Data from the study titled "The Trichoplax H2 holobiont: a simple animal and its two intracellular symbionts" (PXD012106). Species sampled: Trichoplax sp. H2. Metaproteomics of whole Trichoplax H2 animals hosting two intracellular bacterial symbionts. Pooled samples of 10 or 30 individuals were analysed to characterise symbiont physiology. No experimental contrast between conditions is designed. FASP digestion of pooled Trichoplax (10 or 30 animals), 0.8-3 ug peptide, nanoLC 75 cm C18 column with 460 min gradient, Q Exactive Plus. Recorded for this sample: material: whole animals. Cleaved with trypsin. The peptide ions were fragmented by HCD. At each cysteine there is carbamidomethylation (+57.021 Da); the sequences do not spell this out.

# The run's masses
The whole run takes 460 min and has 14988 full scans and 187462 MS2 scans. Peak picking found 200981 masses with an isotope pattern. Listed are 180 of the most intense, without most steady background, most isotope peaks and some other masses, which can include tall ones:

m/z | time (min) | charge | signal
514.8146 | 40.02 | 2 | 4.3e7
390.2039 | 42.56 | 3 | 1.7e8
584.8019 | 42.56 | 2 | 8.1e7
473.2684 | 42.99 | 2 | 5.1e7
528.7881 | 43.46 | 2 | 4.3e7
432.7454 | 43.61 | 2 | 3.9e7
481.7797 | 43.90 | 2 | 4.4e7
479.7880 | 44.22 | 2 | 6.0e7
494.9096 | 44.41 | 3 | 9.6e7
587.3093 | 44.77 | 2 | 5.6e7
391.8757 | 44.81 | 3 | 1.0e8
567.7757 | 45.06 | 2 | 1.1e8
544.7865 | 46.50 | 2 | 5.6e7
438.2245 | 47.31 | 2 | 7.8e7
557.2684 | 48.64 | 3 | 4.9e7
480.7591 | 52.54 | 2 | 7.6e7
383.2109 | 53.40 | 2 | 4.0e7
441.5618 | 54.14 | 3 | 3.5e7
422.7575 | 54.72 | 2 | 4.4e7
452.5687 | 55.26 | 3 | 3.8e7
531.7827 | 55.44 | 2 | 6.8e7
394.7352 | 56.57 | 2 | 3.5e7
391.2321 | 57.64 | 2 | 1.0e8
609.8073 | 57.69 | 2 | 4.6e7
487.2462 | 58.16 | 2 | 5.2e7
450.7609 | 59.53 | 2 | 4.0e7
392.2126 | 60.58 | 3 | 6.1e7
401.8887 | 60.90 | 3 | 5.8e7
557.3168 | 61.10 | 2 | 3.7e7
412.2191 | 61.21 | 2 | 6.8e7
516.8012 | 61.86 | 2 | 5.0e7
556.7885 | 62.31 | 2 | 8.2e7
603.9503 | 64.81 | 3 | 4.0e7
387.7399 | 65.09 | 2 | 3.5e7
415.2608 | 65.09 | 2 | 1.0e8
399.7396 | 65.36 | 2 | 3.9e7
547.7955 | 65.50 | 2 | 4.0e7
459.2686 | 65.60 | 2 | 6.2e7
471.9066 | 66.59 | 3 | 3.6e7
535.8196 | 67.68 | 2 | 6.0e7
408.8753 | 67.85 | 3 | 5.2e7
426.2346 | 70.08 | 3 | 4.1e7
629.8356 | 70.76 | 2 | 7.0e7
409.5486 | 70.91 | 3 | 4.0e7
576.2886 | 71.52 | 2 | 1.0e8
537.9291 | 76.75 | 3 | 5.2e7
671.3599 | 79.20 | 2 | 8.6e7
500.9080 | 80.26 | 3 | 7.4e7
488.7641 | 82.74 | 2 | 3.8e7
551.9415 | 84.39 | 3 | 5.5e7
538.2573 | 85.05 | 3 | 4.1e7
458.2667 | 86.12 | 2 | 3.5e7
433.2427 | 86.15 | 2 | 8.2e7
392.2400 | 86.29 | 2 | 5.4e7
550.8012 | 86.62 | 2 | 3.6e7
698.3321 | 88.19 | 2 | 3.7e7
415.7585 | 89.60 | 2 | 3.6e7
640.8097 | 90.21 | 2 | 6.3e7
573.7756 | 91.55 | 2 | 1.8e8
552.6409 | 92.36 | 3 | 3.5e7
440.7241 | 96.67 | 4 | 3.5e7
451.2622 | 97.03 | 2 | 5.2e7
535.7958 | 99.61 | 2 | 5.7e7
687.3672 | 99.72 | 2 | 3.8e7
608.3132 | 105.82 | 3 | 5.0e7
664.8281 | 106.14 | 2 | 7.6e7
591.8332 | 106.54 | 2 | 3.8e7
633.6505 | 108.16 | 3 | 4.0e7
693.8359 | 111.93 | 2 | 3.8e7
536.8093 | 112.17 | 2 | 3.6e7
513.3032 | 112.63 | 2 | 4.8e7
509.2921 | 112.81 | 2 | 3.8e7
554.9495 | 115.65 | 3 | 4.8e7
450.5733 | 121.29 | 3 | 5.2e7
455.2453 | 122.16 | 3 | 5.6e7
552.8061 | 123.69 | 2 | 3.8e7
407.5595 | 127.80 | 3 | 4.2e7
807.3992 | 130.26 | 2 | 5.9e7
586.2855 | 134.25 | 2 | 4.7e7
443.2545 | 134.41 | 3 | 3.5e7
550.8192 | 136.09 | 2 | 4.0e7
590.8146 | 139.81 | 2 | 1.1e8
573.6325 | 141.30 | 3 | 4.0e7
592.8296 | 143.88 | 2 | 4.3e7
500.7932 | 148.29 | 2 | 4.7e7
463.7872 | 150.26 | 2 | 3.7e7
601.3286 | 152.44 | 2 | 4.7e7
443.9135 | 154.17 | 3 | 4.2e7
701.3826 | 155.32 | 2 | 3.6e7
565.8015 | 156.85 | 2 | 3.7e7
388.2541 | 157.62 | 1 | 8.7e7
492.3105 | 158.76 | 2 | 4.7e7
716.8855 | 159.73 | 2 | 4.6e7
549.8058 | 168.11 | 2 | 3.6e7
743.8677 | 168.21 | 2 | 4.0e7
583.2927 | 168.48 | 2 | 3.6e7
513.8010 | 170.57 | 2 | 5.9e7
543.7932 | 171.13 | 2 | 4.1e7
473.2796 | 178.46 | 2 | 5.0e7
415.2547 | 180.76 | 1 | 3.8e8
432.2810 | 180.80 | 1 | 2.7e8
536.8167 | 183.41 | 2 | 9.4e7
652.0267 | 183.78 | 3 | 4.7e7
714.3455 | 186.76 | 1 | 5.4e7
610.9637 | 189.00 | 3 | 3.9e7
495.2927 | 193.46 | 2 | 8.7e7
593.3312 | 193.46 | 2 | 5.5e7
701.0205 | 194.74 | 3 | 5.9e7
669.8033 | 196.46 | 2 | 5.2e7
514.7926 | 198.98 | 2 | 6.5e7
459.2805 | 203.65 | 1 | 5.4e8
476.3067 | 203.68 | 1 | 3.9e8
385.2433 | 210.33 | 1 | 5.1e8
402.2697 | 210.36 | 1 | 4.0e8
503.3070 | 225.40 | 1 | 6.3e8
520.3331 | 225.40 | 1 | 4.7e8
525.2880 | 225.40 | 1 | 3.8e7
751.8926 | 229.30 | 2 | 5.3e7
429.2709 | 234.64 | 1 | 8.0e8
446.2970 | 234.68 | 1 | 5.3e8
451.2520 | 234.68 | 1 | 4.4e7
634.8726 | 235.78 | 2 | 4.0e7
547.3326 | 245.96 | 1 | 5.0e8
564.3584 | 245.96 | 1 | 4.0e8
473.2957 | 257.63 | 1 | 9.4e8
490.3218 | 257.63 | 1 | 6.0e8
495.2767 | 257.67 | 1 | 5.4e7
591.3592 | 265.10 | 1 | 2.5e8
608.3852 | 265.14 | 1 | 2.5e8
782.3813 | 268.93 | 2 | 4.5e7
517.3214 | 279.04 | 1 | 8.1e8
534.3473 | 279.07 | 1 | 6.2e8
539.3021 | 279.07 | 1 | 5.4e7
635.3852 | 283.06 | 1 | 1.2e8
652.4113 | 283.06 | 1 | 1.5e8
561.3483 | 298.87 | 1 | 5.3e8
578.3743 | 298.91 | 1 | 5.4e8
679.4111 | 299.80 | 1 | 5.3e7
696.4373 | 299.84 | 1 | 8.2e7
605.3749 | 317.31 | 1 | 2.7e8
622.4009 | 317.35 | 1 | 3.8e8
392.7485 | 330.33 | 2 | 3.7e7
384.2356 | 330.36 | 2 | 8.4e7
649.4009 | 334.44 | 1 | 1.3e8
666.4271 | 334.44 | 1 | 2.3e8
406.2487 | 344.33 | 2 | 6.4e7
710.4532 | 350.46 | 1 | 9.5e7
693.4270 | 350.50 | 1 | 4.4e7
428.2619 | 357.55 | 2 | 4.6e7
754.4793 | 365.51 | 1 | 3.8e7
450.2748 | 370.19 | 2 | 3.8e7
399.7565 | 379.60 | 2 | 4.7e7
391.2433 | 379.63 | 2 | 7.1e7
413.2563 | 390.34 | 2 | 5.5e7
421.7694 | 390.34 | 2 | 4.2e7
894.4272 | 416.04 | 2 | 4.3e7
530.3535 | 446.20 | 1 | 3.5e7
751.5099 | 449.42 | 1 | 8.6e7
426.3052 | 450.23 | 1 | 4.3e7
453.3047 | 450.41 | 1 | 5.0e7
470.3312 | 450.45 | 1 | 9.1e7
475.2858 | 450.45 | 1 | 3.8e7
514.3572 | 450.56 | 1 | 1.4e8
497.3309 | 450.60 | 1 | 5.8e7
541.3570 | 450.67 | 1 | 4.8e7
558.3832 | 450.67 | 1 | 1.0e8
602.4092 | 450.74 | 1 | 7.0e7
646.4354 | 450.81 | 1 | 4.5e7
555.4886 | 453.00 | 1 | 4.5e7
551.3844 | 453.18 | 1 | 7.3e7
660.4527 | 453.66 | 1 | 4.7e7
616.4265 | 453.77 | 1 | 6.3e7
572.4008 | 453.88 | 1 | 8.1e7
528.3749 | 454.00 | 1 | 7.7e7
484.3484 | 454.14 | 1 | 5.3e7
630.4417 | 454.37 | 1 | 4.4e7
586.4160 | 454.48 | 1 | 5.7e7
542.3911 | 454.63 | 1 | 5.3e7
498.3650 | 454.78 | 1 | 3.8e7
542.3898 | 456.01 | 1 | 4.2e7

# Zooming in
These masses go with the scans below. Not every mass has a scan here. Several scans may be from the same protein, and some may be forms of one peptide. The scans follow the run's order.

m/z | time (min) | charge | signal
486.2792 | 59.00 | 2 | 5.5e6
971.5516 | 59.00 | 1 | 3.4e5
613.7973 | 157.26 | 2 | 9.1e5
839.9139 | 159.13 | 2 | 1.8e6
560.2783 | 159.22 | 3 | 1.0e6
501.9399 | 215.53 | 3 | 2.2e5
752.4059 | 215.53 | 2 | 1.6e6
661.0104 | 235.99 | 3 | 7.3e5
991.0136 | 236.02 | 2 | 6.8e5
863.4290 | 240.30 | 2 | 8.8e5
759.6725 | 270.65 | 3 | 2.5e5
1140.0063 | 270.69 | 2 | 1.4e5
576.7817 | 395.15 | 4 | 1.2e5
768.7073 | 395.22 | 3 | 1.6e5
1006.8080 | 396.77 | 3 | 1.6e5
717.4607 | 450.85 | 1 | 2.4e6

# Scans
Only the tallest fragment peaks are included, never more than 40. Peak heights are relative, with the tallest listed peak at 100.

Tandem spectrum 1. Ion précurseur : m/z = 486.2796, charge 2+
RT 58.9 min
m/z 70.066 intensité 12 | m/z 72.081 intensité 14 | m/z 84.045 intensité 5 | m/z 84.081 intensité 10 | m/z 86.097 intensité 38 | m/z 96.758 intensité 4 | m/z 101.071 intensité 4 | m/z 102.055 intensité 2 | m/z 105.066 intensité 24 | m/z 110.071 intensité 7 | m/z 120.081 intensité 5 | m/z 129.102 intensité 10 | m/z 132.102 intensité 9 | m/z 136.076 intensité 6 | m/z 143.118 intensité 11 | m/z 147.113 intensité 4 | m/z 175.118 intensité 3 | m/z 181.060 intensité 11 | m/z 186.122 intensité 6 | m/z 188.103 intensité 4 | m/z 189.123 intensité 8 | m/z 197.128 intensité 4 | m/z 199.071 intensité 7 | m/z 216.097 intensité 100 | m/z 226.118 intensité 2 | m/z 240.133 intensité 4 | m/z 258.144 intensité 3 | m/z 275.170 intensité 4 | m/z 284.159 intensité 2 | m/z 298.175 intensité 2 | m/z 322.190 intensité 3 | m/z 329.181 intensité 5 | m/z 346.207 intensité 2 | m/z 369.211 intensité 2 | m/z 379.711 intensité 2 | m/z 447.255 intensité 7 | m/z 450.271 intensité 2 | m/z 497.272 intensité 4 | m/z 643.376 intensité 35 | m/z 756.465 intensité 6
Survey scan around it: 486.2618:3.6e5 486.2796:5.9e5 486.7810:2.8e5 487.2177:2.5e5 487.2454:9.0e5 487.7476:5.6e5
Leading candidate: SQIPVTAQK (confident, 99%)
Source protein: omega-amidase (TRIADDRAFT_56014, B3RTR0, Trichoplax adhaerens)
Peak labels:
m/z 70.066 intensité 12 immonium P | m/z 72.081 intensité 14 immonium V | m/z 84.045 intensité 5 immonium Q-NH3 | m/z 84.081 intensité 10 immonium K-NH3 | m/z 86.097 intensité 38 immonium L/I | m/z 96.758 intensité 4 unassigned | m/z 101.071 intensité 4 immonium Q | m/z 102.055 intensité 2 unassigned | m/z 105.066 intensité 24 unassigned | m/z 110.071 intensité 7 unassigned | m/z 120.081 intensité 5 unassigned | m/z 129.102 intensité 10 y1-H2O+ | m/z 132.102 intensité 9 unassigned | m/z 136.076 intensité 6 unassigned | m/z 143.118 intensité 11 unassigned | m/z 147.113 intensité 4 y1+ | m/z 175.118 intensité 3 unassigned | m/z 181.060 intensité 11 unassigned | m/z 186.122 intensité 6 unassigned | m/z 188.103 intensité 4 a2+ | m/z 189.123 intensité 8 unassigned | m/z 197.128 intensité 4 int(PV) | m/z 199.071 intensité 7 b2-NH3+ | m/z 216.097 intensité 100 b2+ | m/z 226.118 intensité 2 unassigned | m/z 240.133 intensité 4 unassigned | m/z 258.144 intensité 3 y2-NH3+ | m/z 275.170 intensité 4 y2+ | m/z 284.159 intensité 2 unassigned | m/z 298.175 intensité 2 int(PVT) | m/z 322.190 intensité 3 y6++ | m/z 329.181 intensité 5 b3+ | m/z 346.207 intensité 2 y3+ | m/z 369.211 intensité 2 int(PVTA) | m/z 379.711 intensité 2 unassigned | m/z 447.255 intensité 7 y4+ | m/z 450.271 intensité 2 unassigned | m/z 497.272 intensité 4 int(PVTAQ) | m/z 643.376 intensité 35 y6+ | m/z 756.465 intensité 6 y7+

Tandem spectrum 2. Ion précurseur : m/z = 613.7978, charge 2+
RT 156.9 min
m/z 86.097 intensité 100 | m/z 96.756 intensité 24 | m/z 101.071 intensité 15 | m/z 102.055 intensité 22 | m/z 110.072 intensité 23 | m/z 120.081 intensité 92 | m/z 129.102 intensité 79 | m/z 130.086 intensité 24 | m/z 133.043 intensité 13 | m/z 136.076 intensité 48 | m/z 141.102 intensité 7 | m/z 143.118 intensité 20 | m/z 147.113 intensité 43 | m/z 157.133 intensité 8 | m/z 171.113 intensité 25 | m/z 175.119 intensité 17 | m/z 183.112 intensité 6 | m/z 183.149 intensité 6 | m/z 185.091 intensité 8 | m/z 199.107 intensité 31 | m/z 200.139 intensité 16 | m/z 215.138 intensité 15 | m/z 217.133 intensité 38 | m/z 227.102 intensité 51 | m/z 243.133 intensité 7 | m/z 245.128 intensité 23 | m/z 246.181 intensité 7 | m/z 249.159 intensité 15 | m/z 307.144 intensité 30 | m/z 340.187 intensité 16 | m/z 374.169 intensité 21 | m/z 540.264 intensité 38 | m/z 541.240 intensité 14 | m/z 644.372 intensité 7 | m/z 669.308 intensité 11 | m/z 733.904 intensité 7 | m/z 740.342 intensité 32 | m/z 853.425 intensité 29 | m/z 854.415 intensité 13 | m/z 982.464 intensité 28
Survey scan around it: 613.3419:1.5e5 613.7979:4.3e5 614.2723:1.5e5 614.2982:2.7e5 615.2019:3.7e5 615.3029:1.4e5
Leading candidate: FPELAQAYCK (confident, 99%)
Source protein: omega-amidase (TRIADDRAFT_56014, B3RTR0, Trichoplax adhaerens)
Peak labels:
m/z 86.097 intensité 100 immonium L/I | m/z 96.756 intensité 24 unassigned | m/z 101.071 intensité 15 immonium Q | m/z 102.055 intensité 22 immonium E | m/z 110.072 intensité 23 unassigned | m/z 120.081 intensité 92 immonium F | m/z 129.102 intensité 79 y1-H2O+ | m/z 130.086 intensité 24 y1-NH3+ | m/z 133.043 intensité 13 immonium C(cam) | m/z 136.076 intensité 48 immonium Y | m/z 141.102 intensité 7 unassigned | m/z 143.118 intensité 20 unassigned | m/z 147.113 intensité 43 y1+ | m/z 157.133 intensité 8 unassigned | m/z 171.113 intensité 25 unassigned | m/z 175.119 intensité 17 unassigned | m/z 183.112 intensité 6 unassigned | m/z 183.149 intensité 6 unassigned | m/z 185.091 intensité 8 unassigned | m/z 199.107 intensité 31 int(PE-CO) | m/z 200.139 intensité 16 unassigned | m/z 215.138 intensité 15 int(EL-CO) | m/z 217.133 intensité 38 a2+ | m/z 227.102 intensité 51 int(PE) | m/z 243.133 intensité 7 int(EL) | m/z 245.128 intensité 23 b2+ | m/z 246.181 intensité 7 unassigned | m/z 249.159 intensité 15 unassigned | m/z 307.144 intensité 30 y2+ | m/z 340.187 intensité 16 int(PEL) | m/z 374.169 intensité 21 b3+ | m/z 540.264 intensité 38 y9++ | m/z 541.240 intensité 14 y4+ | m/z 644.372 intensité 7 unassigned | m/z 669.308 intensité 11 y5+ | m/z 733.904 intensité 7 unassigned | m/z 740.342 intensité 32 y6+ | m/z 853.425 intensité 29 y7+ | m/z 854.415 intensité 13 unassigned | m/z 982.464 intensité 28 y8+

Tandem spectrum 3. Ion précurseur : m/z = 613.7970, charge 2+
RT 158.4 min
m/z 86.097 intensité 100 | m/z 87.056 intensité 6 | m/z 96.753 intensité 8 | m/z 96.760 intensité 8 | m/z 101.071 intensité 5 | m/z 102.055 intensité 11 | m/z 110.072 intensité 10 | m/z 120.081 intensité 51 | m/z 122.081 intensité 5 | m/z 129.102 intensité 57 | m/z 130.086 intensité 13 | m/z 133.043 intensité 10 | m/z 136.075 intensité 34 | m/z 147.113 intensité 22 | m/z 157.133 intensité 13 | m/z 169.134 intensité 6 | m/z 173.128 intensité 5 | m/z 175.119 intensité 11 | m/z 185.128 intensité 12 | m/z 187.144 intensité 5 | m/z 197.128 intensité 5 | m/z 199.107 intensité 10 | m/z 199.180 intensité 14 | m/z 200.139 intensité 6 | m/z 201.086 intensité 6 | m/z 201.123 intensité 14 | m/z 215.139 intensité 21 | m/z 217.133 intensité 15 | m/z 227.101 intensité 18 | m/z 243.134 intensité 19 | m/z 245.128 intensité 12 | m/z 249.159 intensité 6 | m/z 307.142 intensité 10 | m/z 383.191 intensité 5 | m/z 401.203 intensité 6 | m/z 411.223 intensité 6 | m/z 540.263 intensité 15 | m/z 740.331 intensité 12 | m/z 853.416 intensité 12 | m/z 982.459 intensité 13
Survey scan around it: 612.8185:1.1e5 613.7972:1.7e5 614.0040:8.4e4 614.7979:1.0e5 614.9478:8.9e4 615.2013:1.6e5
The same precursor as scan 2, but 2 min later. The peaks in common include that scan's b2+, y1+, y2+, y6+, y7+, y8+ and y9++.
Leading candidate: FPELAQAYCK (confident, 99%)
Source protein: omega-amidase (TRIADDRAFT_56014, B3RTR0, Trichoplax adhaerens)
Peak labels:
m/z 86.097 intensité 100 immonium L/I | m/z 87.056 intensité 6 unassigned | m/z 96.753 intensité 8 unassigned | m/z 96.760 intensité 8 unassigned | m/z 101.071 intensité 5 immonium Q | m/z 102.055 intensité 11 immonium E | m/z 110.072 intensité 10 unassigned | m/z 120.081 intensité 51 immonium F | m/z 122.081 intensité 5 unassigned | m/z 129.102 intensité 57 y1-H2O+ | m/z 130.086 intensité 13 y1-NH3+ | m/z 133.043 intensité 10 immonium C(cam) | m/z 136.075 intensité 34 immonium Y | m/z 147.113 intensité 22 y1+ | m/z 157.133 intensité 13 int(LA-CO) | m/z 169.134 intensité 6 unassigned | m/z 173.128 intensité 5 unassigned | m/z 175.119 intensité 11 unassigned | m/z 185.128 intensité 12 int(LA) | m/z 187.144 intensité 5 unassigned | m/z 197.128 intensité 5 unassigned | m/z 199.107 intensité 10 int(PE-CO) | m/z 199.180 intensité 14 unassigned | m/z 200.139 intensité 6 unassigned | m/z 201.086 intensité 6 unassigned | m/z 201.123 intensité 14 unassigned | m/z 215.139 intensité 21 int(EL-CO) | m/z 217.133 intensité 15 a2+ | m/z 227.101 intensité 18 int(PE) | m/z 243.134 intensité 19 int(EL) | m/z 245.128 intensité 12 b2+ | m/z 249.159 intensité 6 unassigned | m/z 307.142 intensité 10 y2+ | m/z 383.191 intensité 5 unassigned | m/z 401.203 intensité 6 unassigned | m/z 411.223 intensité 6 int(PELA) | m/z 540.263 intensité 15 y9++ | m/z 740.331 intensité 12 y6+ | m/z 853.416 intensité 12 y7+ | m/z 982.459 intensité 13 y8+

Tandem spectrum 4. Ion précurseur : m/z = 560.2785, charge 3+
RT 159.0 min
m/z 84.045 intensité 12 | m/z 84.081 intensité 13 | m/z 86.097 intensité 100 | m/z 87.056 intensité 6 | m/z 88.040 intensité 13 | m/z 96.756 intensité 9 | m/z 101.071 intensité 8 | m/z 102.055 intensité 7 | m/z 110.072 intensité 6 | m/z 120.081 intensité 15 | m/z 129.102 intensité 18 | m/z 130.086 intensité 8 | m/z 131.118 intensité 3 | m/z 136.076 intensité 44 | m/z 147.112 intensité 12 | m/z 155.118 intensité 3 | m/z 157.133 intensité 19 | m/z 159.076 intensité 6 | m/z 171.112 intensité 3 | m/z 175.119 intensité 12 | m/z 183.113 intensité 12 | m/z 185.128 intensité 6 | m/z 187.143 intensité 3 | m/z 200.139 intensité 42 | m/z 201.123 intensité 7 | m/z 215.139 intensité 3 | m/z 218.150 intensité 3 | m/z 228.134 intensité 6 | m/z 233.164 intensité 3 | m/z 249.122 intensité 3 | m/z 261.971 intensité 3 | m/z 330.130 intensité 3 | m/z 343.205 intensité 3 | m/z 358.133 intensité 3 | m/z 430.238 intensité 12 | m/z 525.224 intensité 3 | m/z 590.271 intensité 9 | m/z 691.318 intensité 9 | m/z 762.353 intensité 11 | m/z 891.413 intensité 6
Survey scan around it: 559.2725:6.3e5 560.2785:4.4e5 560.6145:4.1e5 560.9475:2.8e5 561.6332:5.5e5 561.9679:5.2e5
Leading candidate: ALDNQIYVATCSPAR (confident, 99%)
Source protein: omega-amidase (TRIADDRAFT_56014, B3RTR0, Trichoplax adhaerens)
Peak labels:
m/z 84.045 intensité 12 immonium Q-NH3 | m/z 84.081 intensité 13 unassigned | m/z 86.097 intensité 100 immonium L/I | m/z 87.056 intensité 6 immonium N | m/z 88.040 intensité 13 immonium D | m/z 96.756 intensité 9 unassigned | m/z 101.071 intensité 8 immonium Q | m/z 102.055 intensité 7 unassigned | m/z 110.072 intensité 6 unassigned | m/z 120.081 intensité 15 unassigned | m/z 129.102 intensité 18 unassigned | m/z 130.086 intensité 8 unassigned | m/z 131.118 intensité 3 unassigned | m/z 136.076 intensité 44 immonium Y | m/z 147.112 intensité 12 unassigned | m/z 155.118 intensité 3 unassigned | m/z 157.133 intensité 19 a2+ | m/z 159.076 intensité 6 unassigned | m/z 171.112 intensité 3 int(VA) | m/z 175.119 intensité 12 y1+ | m/z 183.113 intensité 12 unassigned | m/z 185.128 intensité 6 b2+ | m/z 187.143 intensité 3 unassigned | m/z 200.139 intensité 42 unassigned | m/z 201.123 intensité 7 unassigned | m/z 215.139 intensité 3 unassigned | m/z 218.150 intensité 3 unassigned | m/z 228.134 intensité 6 unassigned | m/z 233.164 intensité 3 unassigned | m/z 249.122 intensité 3 unassigned | m/z 261.971 intensité 3 unassigned | m/z 330.130 intensité 3 unassigned | m/z 343.205 intensité 3 y3+ | m/z 358.133 intensité 3 int(DNQ) | m/z 430.238 intensité 12 y4+ | m/z 525.224 intensité 3 b5-NH3+ | m/z 590.271 intensité 9 y5+ | m/z 691.318 intensité 9 y6+ | m/z 762.353 intensité 11 y7+ | m/z 891.413 intensité 6 unassigned

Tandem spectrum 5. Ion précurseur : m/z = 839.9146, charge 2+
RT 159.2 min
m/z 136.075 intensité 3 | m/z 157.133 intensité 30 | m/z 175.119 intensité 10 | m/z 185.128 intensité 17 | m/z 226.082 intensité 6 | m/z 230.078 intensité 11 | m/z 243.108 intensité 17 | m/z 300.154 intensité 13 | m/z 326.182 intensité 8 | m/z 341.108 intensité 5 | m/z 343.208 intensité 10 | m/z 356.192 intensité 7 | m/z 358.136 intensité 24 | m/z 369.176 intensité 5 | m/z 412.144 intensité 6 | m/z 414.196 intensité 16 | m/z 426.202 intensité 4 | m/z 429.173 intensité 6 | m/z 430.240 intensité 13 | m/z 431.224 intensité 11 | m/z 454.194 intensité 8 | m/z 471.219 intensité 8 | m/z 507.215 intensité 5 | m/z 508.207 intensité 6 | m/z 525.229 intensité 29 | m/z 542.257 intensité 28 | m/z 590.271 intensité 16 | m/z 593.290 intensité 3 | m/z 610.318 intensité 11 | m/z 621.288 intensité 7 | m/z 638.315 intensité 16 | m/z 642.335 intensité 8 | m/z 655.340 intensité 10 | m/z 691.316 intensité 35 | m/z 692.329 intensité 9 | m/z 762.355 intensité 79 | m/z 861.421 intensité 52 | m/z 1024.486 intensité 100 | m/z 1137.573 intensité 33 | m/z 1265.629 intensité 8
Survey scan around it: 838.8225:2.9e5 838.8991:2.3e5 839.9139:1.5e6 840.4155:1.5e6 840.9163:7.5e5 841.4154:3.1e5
The same neutral mass as scan 4, in a different charge state and at about the same time. Recurring here: scan 4's b2+, y1+, y3+, y4+, y5+, y6+ and y7+.
Leading candidate: ALDNQIYVATCSPAR (confident, 99%)
Source protein: omega-amidase (TRIADDRAFT_56014, B3RTR0, Trichoplax adhaerens)
Peak labels:
m/z 136.075 intensité 3 immonium Y | m/z 157.133 intensité 30 a2+ | m/z 175.119 intensité 10 y1+ | m/z 185.128 intensité 17 b2+ | m/z 226.082 intensité 6 unassigned | m/z 230.078 intensité 11 int(DN) | m/z 243.108 intensité 17 int(NQ) | m/z 300.154 intensité 13 b3+ | m/z 326.182 intensité 8 y3-NH3+ | m/z 341.108 intensité 5 unassigned | m/z 343.208 intensité 10 y3+ | m/z 356.192 intensité 7 int(NQI) | m/z 358.136 intensité 24 int(DNQ) | m/z 369.176 intensité 5 unassigned | m/z 412.144 intensité 6 unassigned | m/z 414.196 intensité 16 b4+ | m/z 426.202 intensité 4 unassigned | m/z 429.173 intensité 6 unassigned | m/z 430.240 intensité 13 y4+ | m/z 431.224 intensité 11 unassigned | m/z 454.194 intensité 8 unassigned | m/z 471.219 intensité 8 int(LDNQ) | m/z 507.215 intensité 5 unassigned | m/z 508.207 intensité 6 unassigned | m/z 525.229 intensité 29 b5-NH3+ | m/z 542.257 intensité 28 b5+ | m/z 590.271 intensité 16 y5+ | m/z 593.290 intensité 3 unassigned | m/z 610.318 intensité 11 unassigned | m/z 621.288 intensité 7 unassigned | m/z 638.315 intensité 16 b6-NH3+ | m/z 642.335 intensité 8 unassigned | m/z 655.340 intensité 10 b6+ | m/z 691.316 intensité 35 y6+ | m/z 692.329 intensité 9 unassigned | m/z 762.355 intensité 79 y7+ | m/z 861.421 intensité 52 y8+ | m/z 1024.486 intensité 100 y9+ | m/z 1137.573 intensité 33 y10+ | m/z 1265.629 intensité 8 y11+

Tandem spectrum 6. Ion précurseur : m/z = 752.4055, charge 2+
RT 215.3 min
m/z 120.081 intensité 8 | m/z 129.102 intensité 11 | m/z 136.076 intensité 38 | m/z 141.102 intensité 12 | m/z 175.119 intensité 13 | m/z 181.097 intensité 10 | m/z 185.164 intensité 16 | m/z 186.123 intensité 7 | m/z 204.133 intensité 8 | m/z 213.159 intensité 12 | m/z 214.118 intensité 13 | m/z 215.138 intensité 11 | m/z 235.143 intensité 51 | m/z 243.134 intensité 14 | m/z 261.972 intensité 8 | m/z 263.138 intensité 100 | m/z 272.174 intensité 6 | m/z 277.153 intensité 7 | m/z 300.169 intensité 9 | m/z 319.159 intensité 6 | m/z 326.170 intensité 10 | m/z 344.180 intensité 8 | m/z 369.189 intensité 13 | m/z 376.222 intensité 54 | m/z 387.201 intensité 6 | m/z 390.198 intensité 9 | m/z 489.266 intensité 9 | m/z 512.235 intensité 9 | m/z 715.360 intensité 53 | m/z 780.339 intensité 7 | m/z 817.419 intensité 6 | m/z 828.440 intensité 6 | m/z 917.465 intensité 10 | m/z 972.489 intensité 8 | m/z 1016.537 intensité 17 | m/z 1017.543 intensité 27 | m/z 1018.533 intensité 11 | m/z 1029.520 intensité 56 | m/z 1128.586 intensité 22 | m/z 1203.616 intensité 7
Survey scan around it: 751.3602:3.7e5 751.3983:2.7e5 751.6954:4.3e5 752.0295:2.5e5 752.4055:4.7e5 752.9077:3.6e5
Leading candidate: VYLVGGSIPEVADGK (confident, 99%)
Source protein: omega-amidase (TRIADDRAFT_56014, B3RTR0, Trichoplax adhaerens)
Peak labels:
m/z 120.081 intensité 8 unassigned | m/z 129.102 intensité 11 y1-H2O+ | m/z 136.076 intensité 38 immonium Y | m/z 141.102 intensité 12 unassigned | m/z 175.119 intensité 13 unassigned | m/z 181.097 intensité 10 unassigned | m/z 185.164 intensité 16 int(LV-CO) | m/z 186.123 intensité 7 y2-H2O+ | m/z 204.133 intensité 8 y2+ | m/z 213.159 intensité 12 int(LV) | m/z 214.118 intensité 13 int(VGG) | m/z 215.138 intensité 11 unassigned | m/z 235.143 intensité 51 a2+ | m/z 243.134 intensité 14 unassigned | m/z 261.972 intensité 8 unassigned | m/z 263.138 intensité 100 b2+ | m/z 272.174 intensité 6 unassigned | m/z 277.153 intensité 7 int(YL) | m/z 300.169 intensité 9 unassigned | m/z 319.159 intensité 6 y3+ | m/z 326.170 intensité 10 int(PEV) | m/z 344.180 intensité 8 unassigned | m/z 369.189 intensité 13 unassigned | m/z 376.222 intensité 54 b3+ | m/z 387.201 intensité 6 unassigned | m/z 390.198 intensité 9 y4+ | m/z 489.266 intensité 9 y5+ | m/z 512.235 intensité 9 int(PEVAD) | m/z 715.360 intensité 53 y7+ | m/z 780.339 intensité 7 unassigned | m/z 817.419 intensité 6 unassigned | m/z 828.440 intensité 6 y8+ | m/z 917.465 intensité 10 unassigned | m/z 972.489 intensité 8 y10+ | m/z 1016.537 intensité 17 unassigned | m/z 1017.543 intensité 27 unassigned | m/z 1018.533 intensité 11 unassigned | m/z 1029.520 intensité 56 y11+ | m/z 1128.586 intensité 22 y12+ | m/z 1203.616 intensité 7 unassigned

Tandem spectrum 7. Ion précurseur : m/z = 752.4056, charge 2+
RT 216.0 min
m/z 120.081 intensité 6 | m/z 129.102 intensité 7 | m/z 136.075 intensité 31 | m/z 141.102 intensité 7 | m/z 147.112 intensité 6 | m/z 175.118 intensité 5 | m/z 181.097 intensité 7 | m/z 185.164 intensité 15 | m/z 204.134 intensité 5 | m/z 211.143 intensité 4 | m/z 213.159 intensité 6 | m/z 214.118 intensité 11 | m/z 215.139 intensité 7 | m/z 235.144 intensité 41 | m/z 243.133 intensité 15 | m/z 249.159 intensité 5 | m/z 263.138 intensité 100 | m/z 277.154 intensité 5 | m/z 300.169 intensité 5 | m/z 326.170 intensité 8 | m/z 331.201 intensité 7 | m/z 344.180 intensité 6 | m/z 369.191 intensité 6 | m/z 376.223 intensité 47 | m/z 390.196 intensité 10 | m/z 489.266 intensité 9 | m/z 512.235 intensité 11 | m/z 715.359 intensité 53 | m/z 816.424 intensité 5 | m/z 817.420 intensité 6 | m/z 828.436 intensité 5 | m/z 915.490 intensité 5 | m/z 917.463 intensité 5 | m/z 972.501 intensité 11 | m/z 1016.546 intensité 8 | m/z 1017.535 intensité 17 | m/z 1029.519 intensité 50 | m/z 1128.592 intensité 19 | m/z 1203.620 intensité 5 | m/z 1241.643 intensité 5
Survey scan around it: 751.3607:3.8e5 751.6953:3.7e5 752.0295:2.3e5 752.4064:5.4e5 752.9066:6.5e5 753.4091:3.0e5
The same precursor as scan 6. The peaks in common include scan 6's y2+, y4+, y5+, y7+, y8+, y10+, y11+ and y12+.
Leading candidate: VYLVGGSIPEVADGK (confident, 99%)
Source protein: omega-amidase (TRIADDRAFT_56014, B3RTR0, Trichoplax adhaerens)
Peak labels:
m/z 120.081 intensité 6 unassigned | m/z 129.102 intensité 7 y1-H2O+ | m/z 136.075 intensité 31 immonium Y | m/z 141.102 intensité 7 unassigned | m/z 147.112 intensité 6 y1+ | m/z 175.118 intensité 5 unassigned | m/z 181.097 intensité 7 unassigned | m/z 185.164 intensité 15 int(LV-CO) | m/z 204.134 intensité 5 y2+ | m/z 211.143 intensité 4 int(IP) | m/z 213.159 intensité 6 int(LV) | m/z 214.118 intensité 11 int(VGG) | m/z 215.139 intensité 7 unassigned | m/z 235.144 intensité 41 a2+ | m/z 243.133 intensité 15 unassigned | m/z 249.159 intensité 5 int(YL-CO) | m/z 263.138 intensité 100 b2+ | m/z 277.154 intensité 5 int(YL) | m/z 300.169 intensité 5 unassigned | m/z 326.170 intensité 8 int(PEV) | m/z 331.201 intensité 7 unassigned | m/z 344.180 intensité 6 unassigned | m/z 369.191 intensité 6 unassigned | m/z 376.223 intensité 47 b3+ | m/z 390.196 intensité 10 y4+ | m/z 489.266 intensité 9 y5+ | m/z 512.235 intensité 11 int(PEVAD) | m/z 715.359 intensité 53 y7+ | m/z 816.424 intensité 5 unassigned | m/z 817.420 intensité 6 unassigned | m/z 828.436 intensité 5 y8+ | m/z 915.490 intensité 5 unassigned | m/z 917.463 intensité 5 unassigned | m/z 972.501 intensité 11 y10+ | m/z 1016.546 intensité 8 unassigned | m/z 1017.535 intensité 17 unassigned | m/z 1029.519 intensité 50 y11+ | m/z 1128.592 intensité 19 y12+ | m/z 1203.620 intensité 5 unassigned | m/z 1241.643 intensité 5 unassigned

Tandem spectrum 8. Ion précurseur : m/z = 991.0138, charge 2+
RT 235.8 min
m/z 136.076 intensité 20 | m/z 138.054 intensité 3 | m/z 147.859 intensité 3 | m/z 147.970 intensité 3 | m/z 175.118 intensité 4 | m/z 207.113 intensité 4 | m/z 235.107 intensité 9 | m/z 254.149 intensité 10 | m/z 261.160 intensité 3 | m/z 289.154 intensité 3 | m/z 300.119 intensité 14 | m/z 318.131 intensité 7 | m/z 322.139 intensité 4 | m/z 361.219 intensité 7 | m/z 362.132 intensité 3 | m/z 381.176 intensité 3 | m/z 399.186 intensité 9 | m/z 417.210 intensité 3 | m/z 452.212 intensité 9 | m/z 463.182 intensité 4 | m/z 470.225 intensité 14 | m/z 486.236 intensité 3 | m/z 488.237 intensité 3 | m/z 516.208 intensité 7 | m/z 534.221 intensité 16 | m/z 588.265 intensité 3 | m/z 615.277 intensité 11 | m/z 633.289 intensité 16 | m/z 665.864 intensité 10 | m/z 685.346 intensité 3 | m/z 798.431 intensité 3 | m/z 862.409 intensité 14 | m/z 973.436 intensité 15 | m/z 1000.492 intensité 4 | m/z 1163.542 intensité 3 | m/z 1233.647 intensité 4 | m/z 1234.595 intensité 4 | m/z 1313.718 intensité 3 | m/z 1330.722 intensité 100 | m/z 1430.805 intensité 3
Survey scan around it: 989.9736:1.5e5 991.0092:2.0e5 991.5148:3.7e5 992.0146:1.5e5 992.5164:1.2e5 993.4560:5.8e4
Leading candidate: AYSETVPGTTTQVLSDIAK (possible, 60%)
Source protein: omega-amidase (TRIADDRAFT_56014, B3RTR0, Trichoplax adhaerens), if the peptide is right
Peak labels:
m/z 136.076 intensité 20 immonium Y | m/z 138.054 intensité 3 unassigned | m/z 147.859 intensité 3 unassigned | m/z 147.970 intensité 3 unassigned | m/z 175.118 intensité 4 unassigned | m/z 207.113 intensité 4 a2+ | m/z 235.107 intensité 9 b2+ | m/z 254.149 intensité 10 int(VPG) | m/z 261.160 intensité 3 unassigned | m/z 289.154 intensité 3 unassigned | m/z 300.119 intensité 14 int(SET-H2O) | m/z 318.131 intensité 7 int(SET) | m/z 322.139 intensité 4 b3+ | m/z 361.219 intensité 7 unassigned | m/z 362.132 intensité 3 unassigned | m/z 381.176 intensité 3 unassigned | m/z 399.186 intensité 9 unassigned | m/z 417.210 intensité 3 unassigned | m/z 452.212 intensité 9 unassigned | m/z 463.182 intensité 4 unassigned | m/z 470.225 intensité 14 unassigned | m/z 486.236 intensité 3 unassigned | m/z 488.237 intensité 3 unassigned | m/z 516.208 intensité 7 unassigned | m/z 534.221 intensité 16 b5-H2O+ | m/z 588.265 intensité 3 unassigned | m/z 615.277 intensité 11 unassigned | m/z 633.289 intensité 16 b6-H2O+ | m/z 665.864 intensité 10 y13++ | m/z 685.346 intensité 3 unassigned | m/z 798.431 intensité 3 unassigned | m/z 862.409 intensité 14 unassigned | m/z 973.436 intensité 15 unassigned | m/z 1000.492 intensité 4 unassigned | m/z 1163.542 intensité 3 unassigned | m/z 1233.647 intensité 4 unassigned | m/z 1234.595 intensité 4 unassigned | m/z 1313.718 intensité 3 unassigned | m/z 1330.722 intensité 100 y13+ | m/z 1430.805 intensité 3 unassigned

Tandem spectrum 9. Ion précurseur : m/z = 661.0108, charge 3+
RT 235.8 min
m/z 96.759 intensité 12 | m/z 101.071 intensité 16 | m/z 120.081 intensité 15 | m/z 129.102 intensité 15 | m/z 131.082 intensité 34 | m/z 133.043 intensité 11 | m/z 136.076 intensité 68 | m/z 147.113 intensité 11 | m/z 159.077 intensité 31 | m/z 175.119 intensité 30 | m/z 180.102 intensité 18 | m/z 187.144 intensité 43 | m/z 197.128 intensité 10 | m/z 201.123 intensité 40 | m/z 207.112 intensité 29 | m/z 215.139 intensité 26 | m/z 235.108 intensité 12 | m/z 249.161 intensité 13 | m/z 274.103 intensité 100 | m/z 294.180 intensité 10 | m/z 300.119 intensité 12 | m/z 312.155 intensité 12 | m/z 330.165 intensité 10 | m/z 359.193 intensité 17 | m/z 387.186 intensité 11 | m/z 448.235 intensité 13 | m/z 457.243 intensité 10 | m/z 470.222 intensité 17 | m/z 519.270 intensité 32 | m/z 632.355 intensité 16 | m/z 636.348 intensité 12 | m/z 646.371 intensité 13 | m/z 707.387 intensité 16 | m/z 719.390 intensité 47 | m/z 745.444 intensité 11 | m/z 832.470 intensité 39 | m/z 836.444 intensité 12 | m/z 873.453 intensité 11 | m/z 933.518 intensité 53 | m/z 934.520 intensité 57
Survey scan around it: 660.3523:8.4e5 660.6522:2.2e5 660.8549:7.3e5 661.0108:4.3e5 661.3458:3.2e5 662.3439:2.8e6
Leading candidate: AYSETVPGTTTQVLSDIAK (possible, 60%)
Source protein: omega-amidase (TRIADDRAFT_56014, B3RTR0, Trichoplax adhaerens), if the peptide is right
Peak labels:
m/z 96.759 intensité 12 unassigned | m/z 101.071 intensité 16 immonium Q | m/z 120.081 intensité 15 unassigned | m/z 129.102 intensité 15 y1-H2O+ | m/z 131.082 intensité 34 unassigned | m/z 133.043 intensité 11 unassigned | m/z 136.076 intensité 68 immonium Y | m/z 147.113 intensité 11 y1+ | m/z 159.077 intensité 31 unassigned | m/z 175.119 intensité 30 unassigned | m/z 180.102 intensité 18 unassigned | m/z 187.144 intensité 43 unassigned | m/z 197.128 intensité 10 unassigned | m/z 201.123 intensité 40 y2-NH3+ | m/z 207.112 intensité 29 a2+ | m/z 215.139 intensité 26 unassigned | m/z 235.108 intensité 12 b2+ | m/z 249.161 intensité 13 unassigned | m/z 274.103 intensité 100 unassigned | m/z 294.180 intensité 10 unassigned | m/z 300.119 intensité 12 unassigned | m/z 312.155 intensité 12 unassigned | m/z 330.165 intensité 10 unassigned | m/z 359.193 intensité 17 unassigned | m/z 387.186 intensité 11 unassigned | m/z 448.235 intensité 13 unassigned | m/z 457.243 intensité 10 unassigned | m/z 470.222 intensité 17 unassigned | m/z 519.270 intensité 32 unassigned | m/z 632.355 intensité 16 unassigned | m/z 636.348 intensité 12 unassigned | m/z 646.371 intensité 13 y6+ | m/z 707.387 intensité 16 unassigned | m/z 719.390 intensité 47 unassigned | m/z 745.444 intensité 11 y7+ | m/z 832.470 intensité 39 unassigned | m/z 836.444 intensité 12 unassigned | m/z 873.453 intensité 11 unassigned | m/z 933.518 intensité 53 unassigned | m/z 934.520 intensité 57 unassigned
Likely also present: SADITLSIACLR (2+), giving b2+ = 159.077, y1+ = 175.119, b3+ = 274.103, b4+ = 387.186, y3+ = 448.235, y4+ = 519.270, y5+ = 632.355, y6+ = 719.390, y7+ = 832.470, y8+ = 933.518

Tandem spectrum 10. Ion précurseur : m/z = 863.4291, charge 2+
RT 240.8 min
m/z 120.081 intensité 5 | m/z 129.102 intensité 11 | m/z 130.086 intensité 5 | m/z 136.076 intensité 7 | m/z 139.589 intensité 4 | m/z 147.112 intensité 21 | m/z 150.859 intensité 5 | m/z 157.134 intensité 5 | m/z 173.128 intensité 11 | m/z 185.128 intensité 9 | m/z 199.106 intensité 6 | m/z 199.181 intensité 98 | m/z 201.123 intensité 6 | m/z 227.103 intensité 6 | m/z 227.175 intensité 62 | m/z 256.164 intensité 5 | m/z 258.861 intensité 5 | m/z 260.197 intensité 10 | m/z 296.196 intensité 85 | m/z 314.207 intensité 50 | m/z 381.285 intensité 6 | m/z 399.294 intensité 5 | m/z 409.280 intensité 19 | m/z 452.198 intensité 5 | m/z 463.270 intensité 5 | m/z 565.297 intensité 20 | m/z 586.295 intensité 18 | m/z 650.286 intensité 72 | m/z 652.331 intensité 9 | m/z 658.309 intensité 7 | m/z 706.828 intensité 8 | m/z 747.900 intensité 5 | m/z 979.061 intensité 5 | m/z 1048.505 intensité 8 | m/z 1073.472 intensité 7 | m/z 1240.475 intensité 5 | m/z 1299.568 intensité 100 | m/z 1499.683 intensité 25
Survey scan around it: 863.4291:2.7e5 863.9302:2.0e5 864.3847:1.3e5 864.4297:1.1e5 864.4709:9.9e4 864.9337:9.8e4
Leading candidate: LISLPECFNSPYGTK (confident, 99%)
Source protein: omega-amidase (TRIADDRAFT_56014, B3RTR0, Trichoplax adhaerens)
Peak labels:
m/z 120.081 intensité 5 immonium F | m/z 129.102 intensité 11 y1-H2O+ | m/z 130.086 intensité 5 y1-NH3+ | m/z 136.076 intensité 7 immonium Y | m/z 139.589 intensité 4 unassigned | m/z 147.112 intensité 21 y1+ | m/z 150.859 intensité 5 unassigned | m/z 157.134 intensité 5 unassigned | m/z 173.128 intensité 11 int(IS-CO) | m/z 185.128 intensité 9 unassigned | m/z 199.106 intensité 6 int(PE-CO) | m/z 199.181 intensité 98 a2+ | m/z 201.123 intensité 6 int(IS) | m/z 227.103 intensité 6 int(PE) | m/z 227.175 intensité 62 b2+ | m/z 256.164 intensité 5 unassigned | m/z 258.861 intensité 5 unassigned | m/z 260.197 intensité 10 unassigned | m/z 296.196 intensité 85 b3-H2O+ | m/z 314.207 intensité 50 b3+ | m/z 381.285 intensité 6 unassigned | m/z 399.294 intensité 5 unassigned | m/z 409.280 intensité 19 b4-H2O+ | m/z 452.198 intensité 5 unassigned | m/z 463.270 intensité 5 unassigned | m/z 565.297 intensité 20 y5+ | m/z 586.295 intensité 18 unassigned | m/z 650.286 intensité 72 y11++ | m/z 652.331 intensité 9 y6+ | m/z 658.309 intensité 7 unassigned | m/z 706.828 intensité 8 y12++ | m/z 747.900 intensité 5 unassigned | m/z 979.061 intensité 5 unassigned | m/z 1048.505 intensité 8 unassigned | m/z 1073.472 intensité 7 y9+ | m/z 1240.475 intensité 5 unassigned | m/z 1299.568 intensité 100 y11+ | m/z 1499.683 intensité 25 y13+

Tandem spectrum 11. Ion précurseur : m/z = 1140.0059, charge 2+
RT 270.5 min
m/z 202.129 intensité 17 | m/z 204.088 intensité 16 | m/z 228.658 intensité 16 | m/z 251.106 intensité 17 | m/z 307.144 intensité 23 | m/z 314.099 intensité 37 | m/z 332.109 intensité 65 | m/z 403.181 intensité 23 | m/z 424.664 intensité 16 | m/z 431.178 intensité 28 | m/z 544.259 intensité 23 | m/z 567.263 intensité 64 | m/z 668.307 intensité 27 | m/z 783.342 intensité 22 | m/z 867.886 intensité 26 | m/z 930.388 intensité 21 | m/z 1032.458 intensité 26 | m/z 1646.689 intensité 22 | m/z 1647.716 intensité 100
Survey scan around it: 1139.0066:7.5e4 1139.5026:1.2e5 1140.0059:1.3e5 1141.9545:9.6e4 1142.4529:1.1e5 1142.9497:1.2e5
Leading candidate: ESDVLSPGN[+0.9840]EFATFDTPYCK via the M+1 peak (possible, 60%); else ESDVLSPGNEFATFDTPYCK via the M+2 peak (unlikely, 30%)
Source protein: omega-amidase (TRIADDRAFT_56014, B3RTR0, Trichoplax adhaerens)
Peak labels (top candidate):
m/z 202.129 intensité 17 unassigned | m/z 204.088 intensité 16 unassigned | m/z 228.658 intensité 16 unassigned | m/z 251.106 intensité 17 unassigned | m/z 307.144 intensité 23 y2+ | m/z 314.099 intensité 37 b3-H2O+ | m/z 332.109 intensité 65 b3+ | m/z 403.181 intensité 23 a4+ | m/z 424.664 intensité 16 unassigned | m/z 431.178 intensité 28 b4+ | m/z 544.259 intensité 23 b5+ | m/z 567.263 intensité 64 y4+ | m/z 668.307 intensité 27 y5+ | m/z 783.342 intensité 22 y6+ | m/z 867.886 intensité 26 y15++ | m/z 930.388 intensité 21 y7+ | m/z 1032.458 intensité 26 unassigned | m/z 1646.689 intensité 22 unassigned | m/z 1647.716 intensité 100 y14+

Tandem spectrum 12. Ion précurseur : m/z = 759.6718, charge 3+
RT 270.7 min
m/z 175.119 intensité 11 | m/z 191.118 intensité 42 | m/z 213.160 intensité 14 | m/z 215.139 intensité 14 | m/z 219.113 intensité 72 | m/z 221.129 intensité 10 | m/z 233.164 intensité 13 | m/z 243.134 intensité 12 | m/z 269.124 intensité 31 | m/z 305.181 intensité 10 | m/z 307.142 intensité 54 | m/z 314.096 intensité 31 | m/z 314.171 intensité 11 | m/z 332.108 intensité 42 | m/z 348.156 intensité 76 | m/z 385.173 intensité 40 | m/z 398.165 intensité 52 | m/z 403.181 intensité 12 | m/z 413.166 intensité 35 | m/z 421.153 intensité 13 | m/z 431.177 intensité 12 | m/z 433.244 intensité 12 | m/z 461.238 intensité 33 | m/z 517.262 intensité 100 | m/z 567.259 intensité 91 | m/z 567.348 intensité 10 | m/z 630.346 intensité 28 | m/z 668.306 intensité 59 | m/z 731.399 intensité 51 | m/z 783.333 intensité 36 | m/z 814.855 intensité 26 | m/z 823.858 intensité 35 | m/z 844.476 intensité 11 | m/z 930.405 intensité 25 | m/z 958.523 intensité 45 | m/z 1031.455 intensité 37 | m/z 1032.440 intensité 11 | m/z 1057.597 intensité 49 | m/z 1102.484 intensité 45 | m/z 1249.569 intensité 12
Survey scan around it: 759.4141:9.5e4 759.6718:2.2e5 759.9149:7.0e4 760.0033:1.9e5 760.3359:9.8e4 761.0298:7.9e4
Leading candidate: ESDVLSPGNEFATFDTPYCK (confident, 99%)
Source protein: omega-amidase (TRIADDRAFT_56014, B3RTR0, Trichoplax adhaerens)
Peak labels:
m/z 175.119 intensité 11 unassigned | m/z 191.118 intensité 42 unassigned | m/z 213.160 intensité 14 int(VL) | m/z 215.139 intensité 14 unassigned | m/z 219.113 intensité 72 unassigned | m/z 221.129 intensité 10 unassigned | m/z 233.164 intensité 13 unassigned | m/z 243.134 intensité 12 unassigned | m/z 269.124 intensité 31 int(PGN) | m/z 305.181 intensité 10 unassigned | m/z 307.142 intensité 54 y2+ | m/z 314.096 intensité 31 b3-H2O+ | m/z 314.171 intensité 11 unassigned | m/z 332.108 intensité 42 b3+ | m/z 348.156 intensité 76 unassigned | m/z 385.173 intensité 40 unassigned | m/z 398.165 intensité 52 int(PGNE) | m/z 403.181 intensité 12 a4+ | m/z 413.166 intensité 35 b4-H2O+ | m/z 421.153 intensité 13 int(PYC) | m/z 431.177 intensité 12 b4+ | m/z 433.244 intensité 12 unassigned | m/z 461.238 intensité 33 unassigned | m/z 517.262 intensité 100 unassigned | m/z 567.259 intensité 91 y4+ | m/z 567.348 intensité 10 unassigned | m/z 630.346 intensité 28 unassigned | m/z 668.306 intensité 59 y5+ | m/z 731.399 intensité 51 unassigned | m/z 783.333 intensité 36 y6+ | m/z 814.855 intensité 26 y14-H2O++ | m/z 823.858 intensité 35 y14++ | m/z 844.476 intensité 11 unassigned | m/z 930.405 intensité 25 y7+ | m/z 958.523 intensité 45 unassigned | m/z 1031.455 intensité 37 y8+ | m/z 1032.440 intensité 11 unassigned | m/z 1057.597 intensité 49 unassigned | m/z 1102.484 intensité 45 y9+ | m/z 1249.569 intensité 12 y10+
Likely also present: FAEIVNLTLPDGTK (2+), giving b2+ = 219.113, y3+ = 305.181, b3+ = 348.156, b4+ = 461.238, y5+ = 517.262, y6+ = 630.346, y8+ = 844.476, y9+ = 958.523

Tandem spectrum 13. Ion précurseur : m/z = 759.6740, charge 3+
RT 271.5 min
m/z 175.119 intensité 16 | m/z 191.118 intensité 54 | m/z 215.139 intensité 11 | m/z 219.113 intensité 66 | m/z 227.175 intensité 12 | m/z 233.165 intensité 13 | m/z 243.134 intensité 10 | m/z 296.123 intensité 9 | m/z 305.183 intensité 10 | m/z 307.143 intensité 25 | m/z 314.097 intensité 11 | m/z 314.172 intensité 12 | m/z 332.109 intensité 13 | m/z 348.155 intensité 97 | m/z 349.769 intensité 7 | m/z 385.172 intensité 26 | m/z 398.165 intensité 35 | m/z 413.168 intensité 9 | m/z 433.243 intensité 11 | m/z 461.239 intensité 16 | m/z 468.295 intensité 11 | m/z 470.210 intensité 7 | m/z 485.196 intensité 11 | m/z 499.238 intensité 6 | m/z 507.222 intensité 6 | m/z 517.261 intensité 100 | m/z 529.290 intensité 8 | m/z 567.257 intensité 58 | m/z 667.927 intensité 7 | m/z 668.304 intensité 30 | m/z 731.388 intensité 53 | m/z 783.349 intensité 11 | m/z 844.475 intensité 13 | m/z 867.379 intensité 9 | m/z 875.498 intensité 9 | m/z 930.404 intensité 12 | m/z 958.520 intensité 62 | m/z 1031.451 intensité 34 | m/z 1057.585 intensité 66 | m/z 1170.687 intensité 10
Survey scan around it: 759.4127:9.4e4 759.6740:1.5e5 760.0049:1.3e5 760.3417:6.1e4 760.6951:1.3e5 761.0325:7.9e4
Same precursor as scan 12. Shared peaks include scan 12's b3+, y2+, y4+, y5+, y6+, y7+ and y8+.
Leading candidate: ESDVLSPGNEFATFDTPYCK (probable, 90%)
Source protein: omega-amidase (TRIADDRAFT_56014, B3RTR0, Trichoplax adhaerens)
Peak labels:
m/z 175.119 intensité 16 unassigned | m/z 191.118 intensité 54 unassigned | m/z 215.139 intensité 11 unassigned | m/z 219.113 intensité 66 unassigned | m/z 227.175 intensité 12 unassigned | m/z 233.165 intensité 13 unassigned | m/z 243.134 intensité 10 unassigned | m/z 296.123 intensité 9 unassigned | m/z 305.183 intensité 10 unassigned | m/z 307.143 intensité 25 y2+ | m/z 314.097 intensité 11 b3-H2O+ | m/z 314.172 intensité 12 unassigned | m/z 332.109 intensité 13 b3+ | m/z 348.155 intensité 97 unassigned | m/z 349.769 intensité 7 unassigned | m/z 385.172 intensité 26 unassigned | m/z 398.165 intensité 35 int(PGNE) | m/z 413.168 intensité 9 b4-H2O+ | m/z 433.243 intensité 11 unassigned | m/z 461.239 intensité 16 unassigned | m/z 468.295 intensité 11 unassigned | m/z 470.210 intensité 7 y3+ | m/z 485.196 intensité 11 unassigned | m/z 499.238 intensité 6 unassigned | m/z 507.222 intensité 6 y8-H2O++ | m/z 517.261 intensité 100 unassigned | m/z 529.290 intensité 8 unassigned | m/z 567.257 intensité 58 y4+ | m/z 667.927 intensité 7 unassigned | m/z 668.304 intensité 30 y5+ | m/z 731.388 intensité 53 unassigned | m/z 783.349 intensité 11 y6+ | m/z 844.475 intensité 13 unassigned | m/z 867.379 intensité 9 y15++ | m/z 875.498 intensité 9 unassigned | m/z 930.404 intensité 12 y7+ | m/z 958.520 intensité 62 unassigned | m/z 1031.451 intensité 34 y8+ | m/z 1057.585 intensité 66 unassigned | m/z 1170.687 intensité 10 unassigned
Likely also present: FAEIVNLTLPDGTK (2+), giving b2+ = 219.113, y3+ = 305.183, b3+ = 348.155, b4+ = 461.239, y5+ = 517.261, y8+ = 844.475, y9+ = 958.520, y10+ = 1057.585

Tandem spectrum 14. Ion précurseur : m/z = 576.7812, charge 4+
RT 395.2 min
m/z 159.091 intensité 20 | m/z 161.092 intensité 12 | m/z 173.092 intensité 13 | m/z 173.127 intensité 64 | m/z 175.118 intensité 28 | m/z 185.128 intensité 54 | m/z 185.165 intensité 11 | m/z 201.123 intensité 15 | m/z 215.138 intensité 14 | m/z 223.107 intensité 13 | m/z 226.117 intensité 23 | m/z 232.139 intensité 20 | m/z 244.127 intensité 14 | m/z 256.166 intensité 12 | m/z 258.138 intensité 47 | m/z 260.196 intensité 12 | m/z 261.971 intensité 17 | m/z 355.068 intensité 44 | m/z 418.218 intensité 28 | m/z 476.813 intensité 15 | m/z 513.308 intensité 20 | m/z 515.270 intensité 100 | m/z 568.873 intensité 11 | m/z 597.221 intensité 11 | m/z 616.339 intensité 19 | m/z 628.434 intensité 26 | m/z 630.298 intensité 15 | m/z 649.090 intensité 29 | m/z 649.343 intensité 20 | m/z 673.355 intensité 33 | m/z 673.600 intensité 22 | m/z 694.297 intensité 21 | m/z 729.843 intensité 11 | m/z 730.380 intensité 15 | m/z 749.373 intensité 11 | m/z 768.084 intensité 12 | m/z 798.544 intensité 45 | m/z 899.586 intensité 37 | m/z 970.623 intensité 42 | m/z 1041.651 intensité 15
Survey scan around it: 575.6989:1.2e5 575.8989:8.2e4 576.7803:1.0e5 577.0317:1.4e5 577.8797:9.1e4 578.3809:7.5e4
Leading candidate: DKTADYITWGHSTVVDPWGR (probable, 90%)
Source protein: omega-amidase (TRIADDRAFT_56014, B3RTR0, Trichoplax adhaerens)
Peak labels:
m/z 159.091 intensité 20 immonium W | m/z 161.092 intensité 12 unassigned | m/z 173.092 intensité 13 b3++ | m/z 173.127 intensité 64 unassigned | m/z 175.118 intensité 28 y1+ | m/z 185.128 intensité 54 unassigned | m/z 185.165 intensité 11 unassigned | m/z 201.123 intensité 15 unassigned | m/z 215.138 intensité 14 unassigned | m/z 223.107 intensité 13 unassigned | m/z 226.117 intensité 23 b2-H2O+ | m/z 232.139 intensité 20 y2+ | m/z 244.127 intensité 14 b2+ | m/z 256.166 intensité 12 unassigned | m/z 258.138 intensité 47 y4++ | m/z 260.196 intensité 12 unassigned | m/z 261.971 intensité 17 unassigned | m/z 355.068 intensité 44 unassigned | m/z 418.218 intensité 28 y3+ | m/z 476.813 intensité 15 unassigned | m/z 513.308 intensité 20 unassigned | m/z 515.270 intensité 100 y4+ | m/z 568.873 intensité 11 unassigned | m/z 597.221 intensité 11 unassigned | m/z 616.339 intensité 19 unassigned | m/z 628.434 intensité 26 unassigned | m/z 630.298 intensité 15 y5+ | m/z 649.090 intensité 29 unassigned | m/z 649.343 intensité 20 unassigned | m/z 673.355 intensité 33 unassigned | m/z 673.600 intensité 22 unassigned | m/z 694.297 intensité 21 b6+ | m/z 729.843 intensité 11 b13-H2O++ | m/z 730.380 intensité 15 unassigned | m/z 749.373 intensité 11 y13++ | m/z 768.084 intensité 12 unassigned | m/z 798.544 intensité 45 unassigned | m/z 899.586 intensité 37 unassigned | m/z 970.623 intensité 42 unassigned | m/z 1041.651 intensité 15 unassigned

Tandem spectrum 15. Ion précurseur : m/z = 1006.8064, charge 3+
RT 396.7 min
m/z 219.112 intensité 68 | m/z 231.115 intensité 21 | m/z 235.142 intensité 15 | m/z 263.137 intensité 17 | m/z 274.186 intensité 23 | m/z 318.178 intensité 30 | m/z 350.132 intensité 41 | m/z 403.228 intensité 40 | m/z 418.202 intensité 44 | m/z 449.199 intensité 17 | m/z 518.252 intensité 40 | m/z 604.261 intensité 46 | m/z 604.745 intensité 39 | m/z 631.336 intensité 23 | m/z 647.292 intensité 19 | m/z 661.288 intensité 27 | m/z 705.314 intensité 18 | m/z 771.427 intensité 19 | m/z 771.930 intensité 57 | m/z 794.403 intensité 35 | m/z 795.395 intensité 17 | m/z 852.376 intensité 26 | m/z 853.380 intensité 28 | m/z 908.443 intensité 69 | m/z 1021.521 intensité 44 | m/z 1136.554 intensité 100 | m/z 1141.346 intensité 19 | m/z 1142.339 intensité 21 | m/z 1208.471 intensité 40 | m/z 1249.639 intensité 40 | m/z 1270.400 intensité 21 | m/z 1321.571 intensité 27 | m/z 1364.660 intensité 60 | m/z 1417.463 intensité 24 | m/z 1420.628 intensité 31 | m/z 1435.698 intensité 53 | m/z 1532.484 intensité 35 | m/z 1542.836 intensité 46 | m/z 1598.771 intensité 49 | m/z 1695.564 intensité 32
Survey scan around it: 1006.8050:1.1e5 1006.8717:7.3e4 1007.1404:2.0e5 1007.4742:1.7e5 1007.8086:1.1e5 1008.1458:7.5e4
Leading candidate: VMSTCDEKEQIVYADIDLNYLDEVR (confident, 99%)
Source protein: omega-amidase (TRIADDRAFT_56014, B3RTR0, Trichoplax adhaerens)
Peak labels:
m/z 219.112 intensité 68 unassigned | m/z 231.115 intensité 21 b2+ | m/z 235.142 intensité 15 int(VY-CO) | m/z 263.137 intensité 17 int(VY) | m/z 274.186 intensité 23 y2+ | m/z 318.178 intensité 30 unassigned | m/z 350.132 intensité 41 int(YAD) | m/z 403.228 intensité 40 y3+ | m/z 418.202 intensité 44 unassigned | m/z 449.199 intensité 17 int(VYAD) | m/z 518.252 intensité 40 y4+ | m/z 604.261 intensité 46 unassigned | m/z 604.745 intensité 39 b10++ | m/z 631.336 intensité 23 y5+ | m/z 647.292 intensité 19 unassigned | m/z 661.288 intensité 27 b11++ | m/z 705.314 intensité 18 unassigned | m/z 771.427 intensité 19 unassigned | m/z 771.930 intensité 57 unassigned | m/z 794.403 intensité 35 y6+ | m/z 795.395 intensité 17 unassigned | m/z 852.376 intensité 26 unassigned | m/z 853.380 intensité 28 unassigned | m/z 908.443 intensité 69 y7+ | m/z 1021.521 intensité 44 y8+ | m/z 1136.554 intensité 100 y9+ | m/z 1141.346 intensité 19 unassigned | m/z 1142.339 intensité 21 unassigned | m/z 1208.471 intensité 40 b10+ | m/z 1249.639 intensité 40 y10+ | m/z 1270.400 intensité 21 unassigned | m/z 1321.571 intensité 27 b11+ | m/z 1364.660 intensité 60 y11+ | m/z 1417.463 intensité 24 unassigned | m/z 1420.628 intensité 31 b12+ | m/z 1435.698 intensité 53 y12+ | m/z 1532.484 intensité 35 unassigned | m/z 1542.836 intensité 46 unassigned | m/z 1598.771 intensité 49 y13+ | m/z 1695.564 intensité 32 unassigned

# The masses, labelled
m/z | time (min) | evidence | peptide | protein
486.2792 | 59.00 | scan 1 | SQIPVTAQK | omega-amidase (B3RTR0)
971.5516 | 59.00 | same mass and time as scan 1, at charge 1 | SQIPVTAQK | omega-amidase (B3RTR0)
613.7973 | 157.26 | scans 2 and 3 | FPELAQAYCK | omega-amidase (B3RTR0)
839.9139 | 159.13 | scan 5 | ALDNQIYVATCSPAR | omega-amidase (B3RTR0)
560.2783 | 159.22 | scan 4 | ALDNQIYVATCSPAR | omega-amidase (B3RTR0)
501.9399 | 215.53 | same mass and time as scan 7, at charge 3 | VYLVGGSIPEVADGK | omega-amidase (B3RTR0)
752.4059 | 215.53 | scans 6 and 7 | VYLVGGSIPEVADGK | omega-amidase (B3RTR0)
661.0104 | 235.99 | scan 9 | AYSETVPGTTTQVLSDIAK (uncertain) | omega-amidase (B3RTR0), if the peptide is right
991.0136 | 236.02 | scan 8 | AYSETVPGTTTQVLSDIAK (uncertain) | omega-amidase (B3RTR0), if the peptide is right
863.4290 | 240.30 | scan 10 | LISLPECFNSPYGTK | omega-amidase (B3RTR0)
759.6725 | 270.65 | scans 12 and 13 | ESDVLSPGNEFATFDTPYCK | omega-amidase (B3RTR0)
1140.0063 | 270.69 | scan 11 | ESDVLSPGN[+0.9840]EFATFDTPYCK via the M+1 peak (uncertain) | omega-amidase (B3RTR0)
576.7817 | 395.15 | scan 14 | DKTADYITWGHSTVVDPWGR | omega-amidase (B3RTR0)
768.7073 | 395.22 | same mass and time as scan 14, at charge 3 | DKTADYITWGHSTVVDPWGR | omega-amidase (B3RTR0)
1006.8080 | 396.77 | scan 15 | VMSTCDEKEQIVYADIDLNYLDEVR | omega-amidase (B3RTR0)
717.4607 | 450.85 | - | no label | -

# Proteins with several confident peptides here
- Scans 1, 2, 3, 4, 5, 6, 7, 10, 11, 12, 13, 14 and 15: 8 peptides of omega-amidase (TRIADDRAFT_56014, B3RTR0, Trichoplax adhaerens). These scans cover residues 39-53, 79-93, 129-148, 159-168 and 197-265 of its 279 residues. Scans 8 and 9 may belong here too.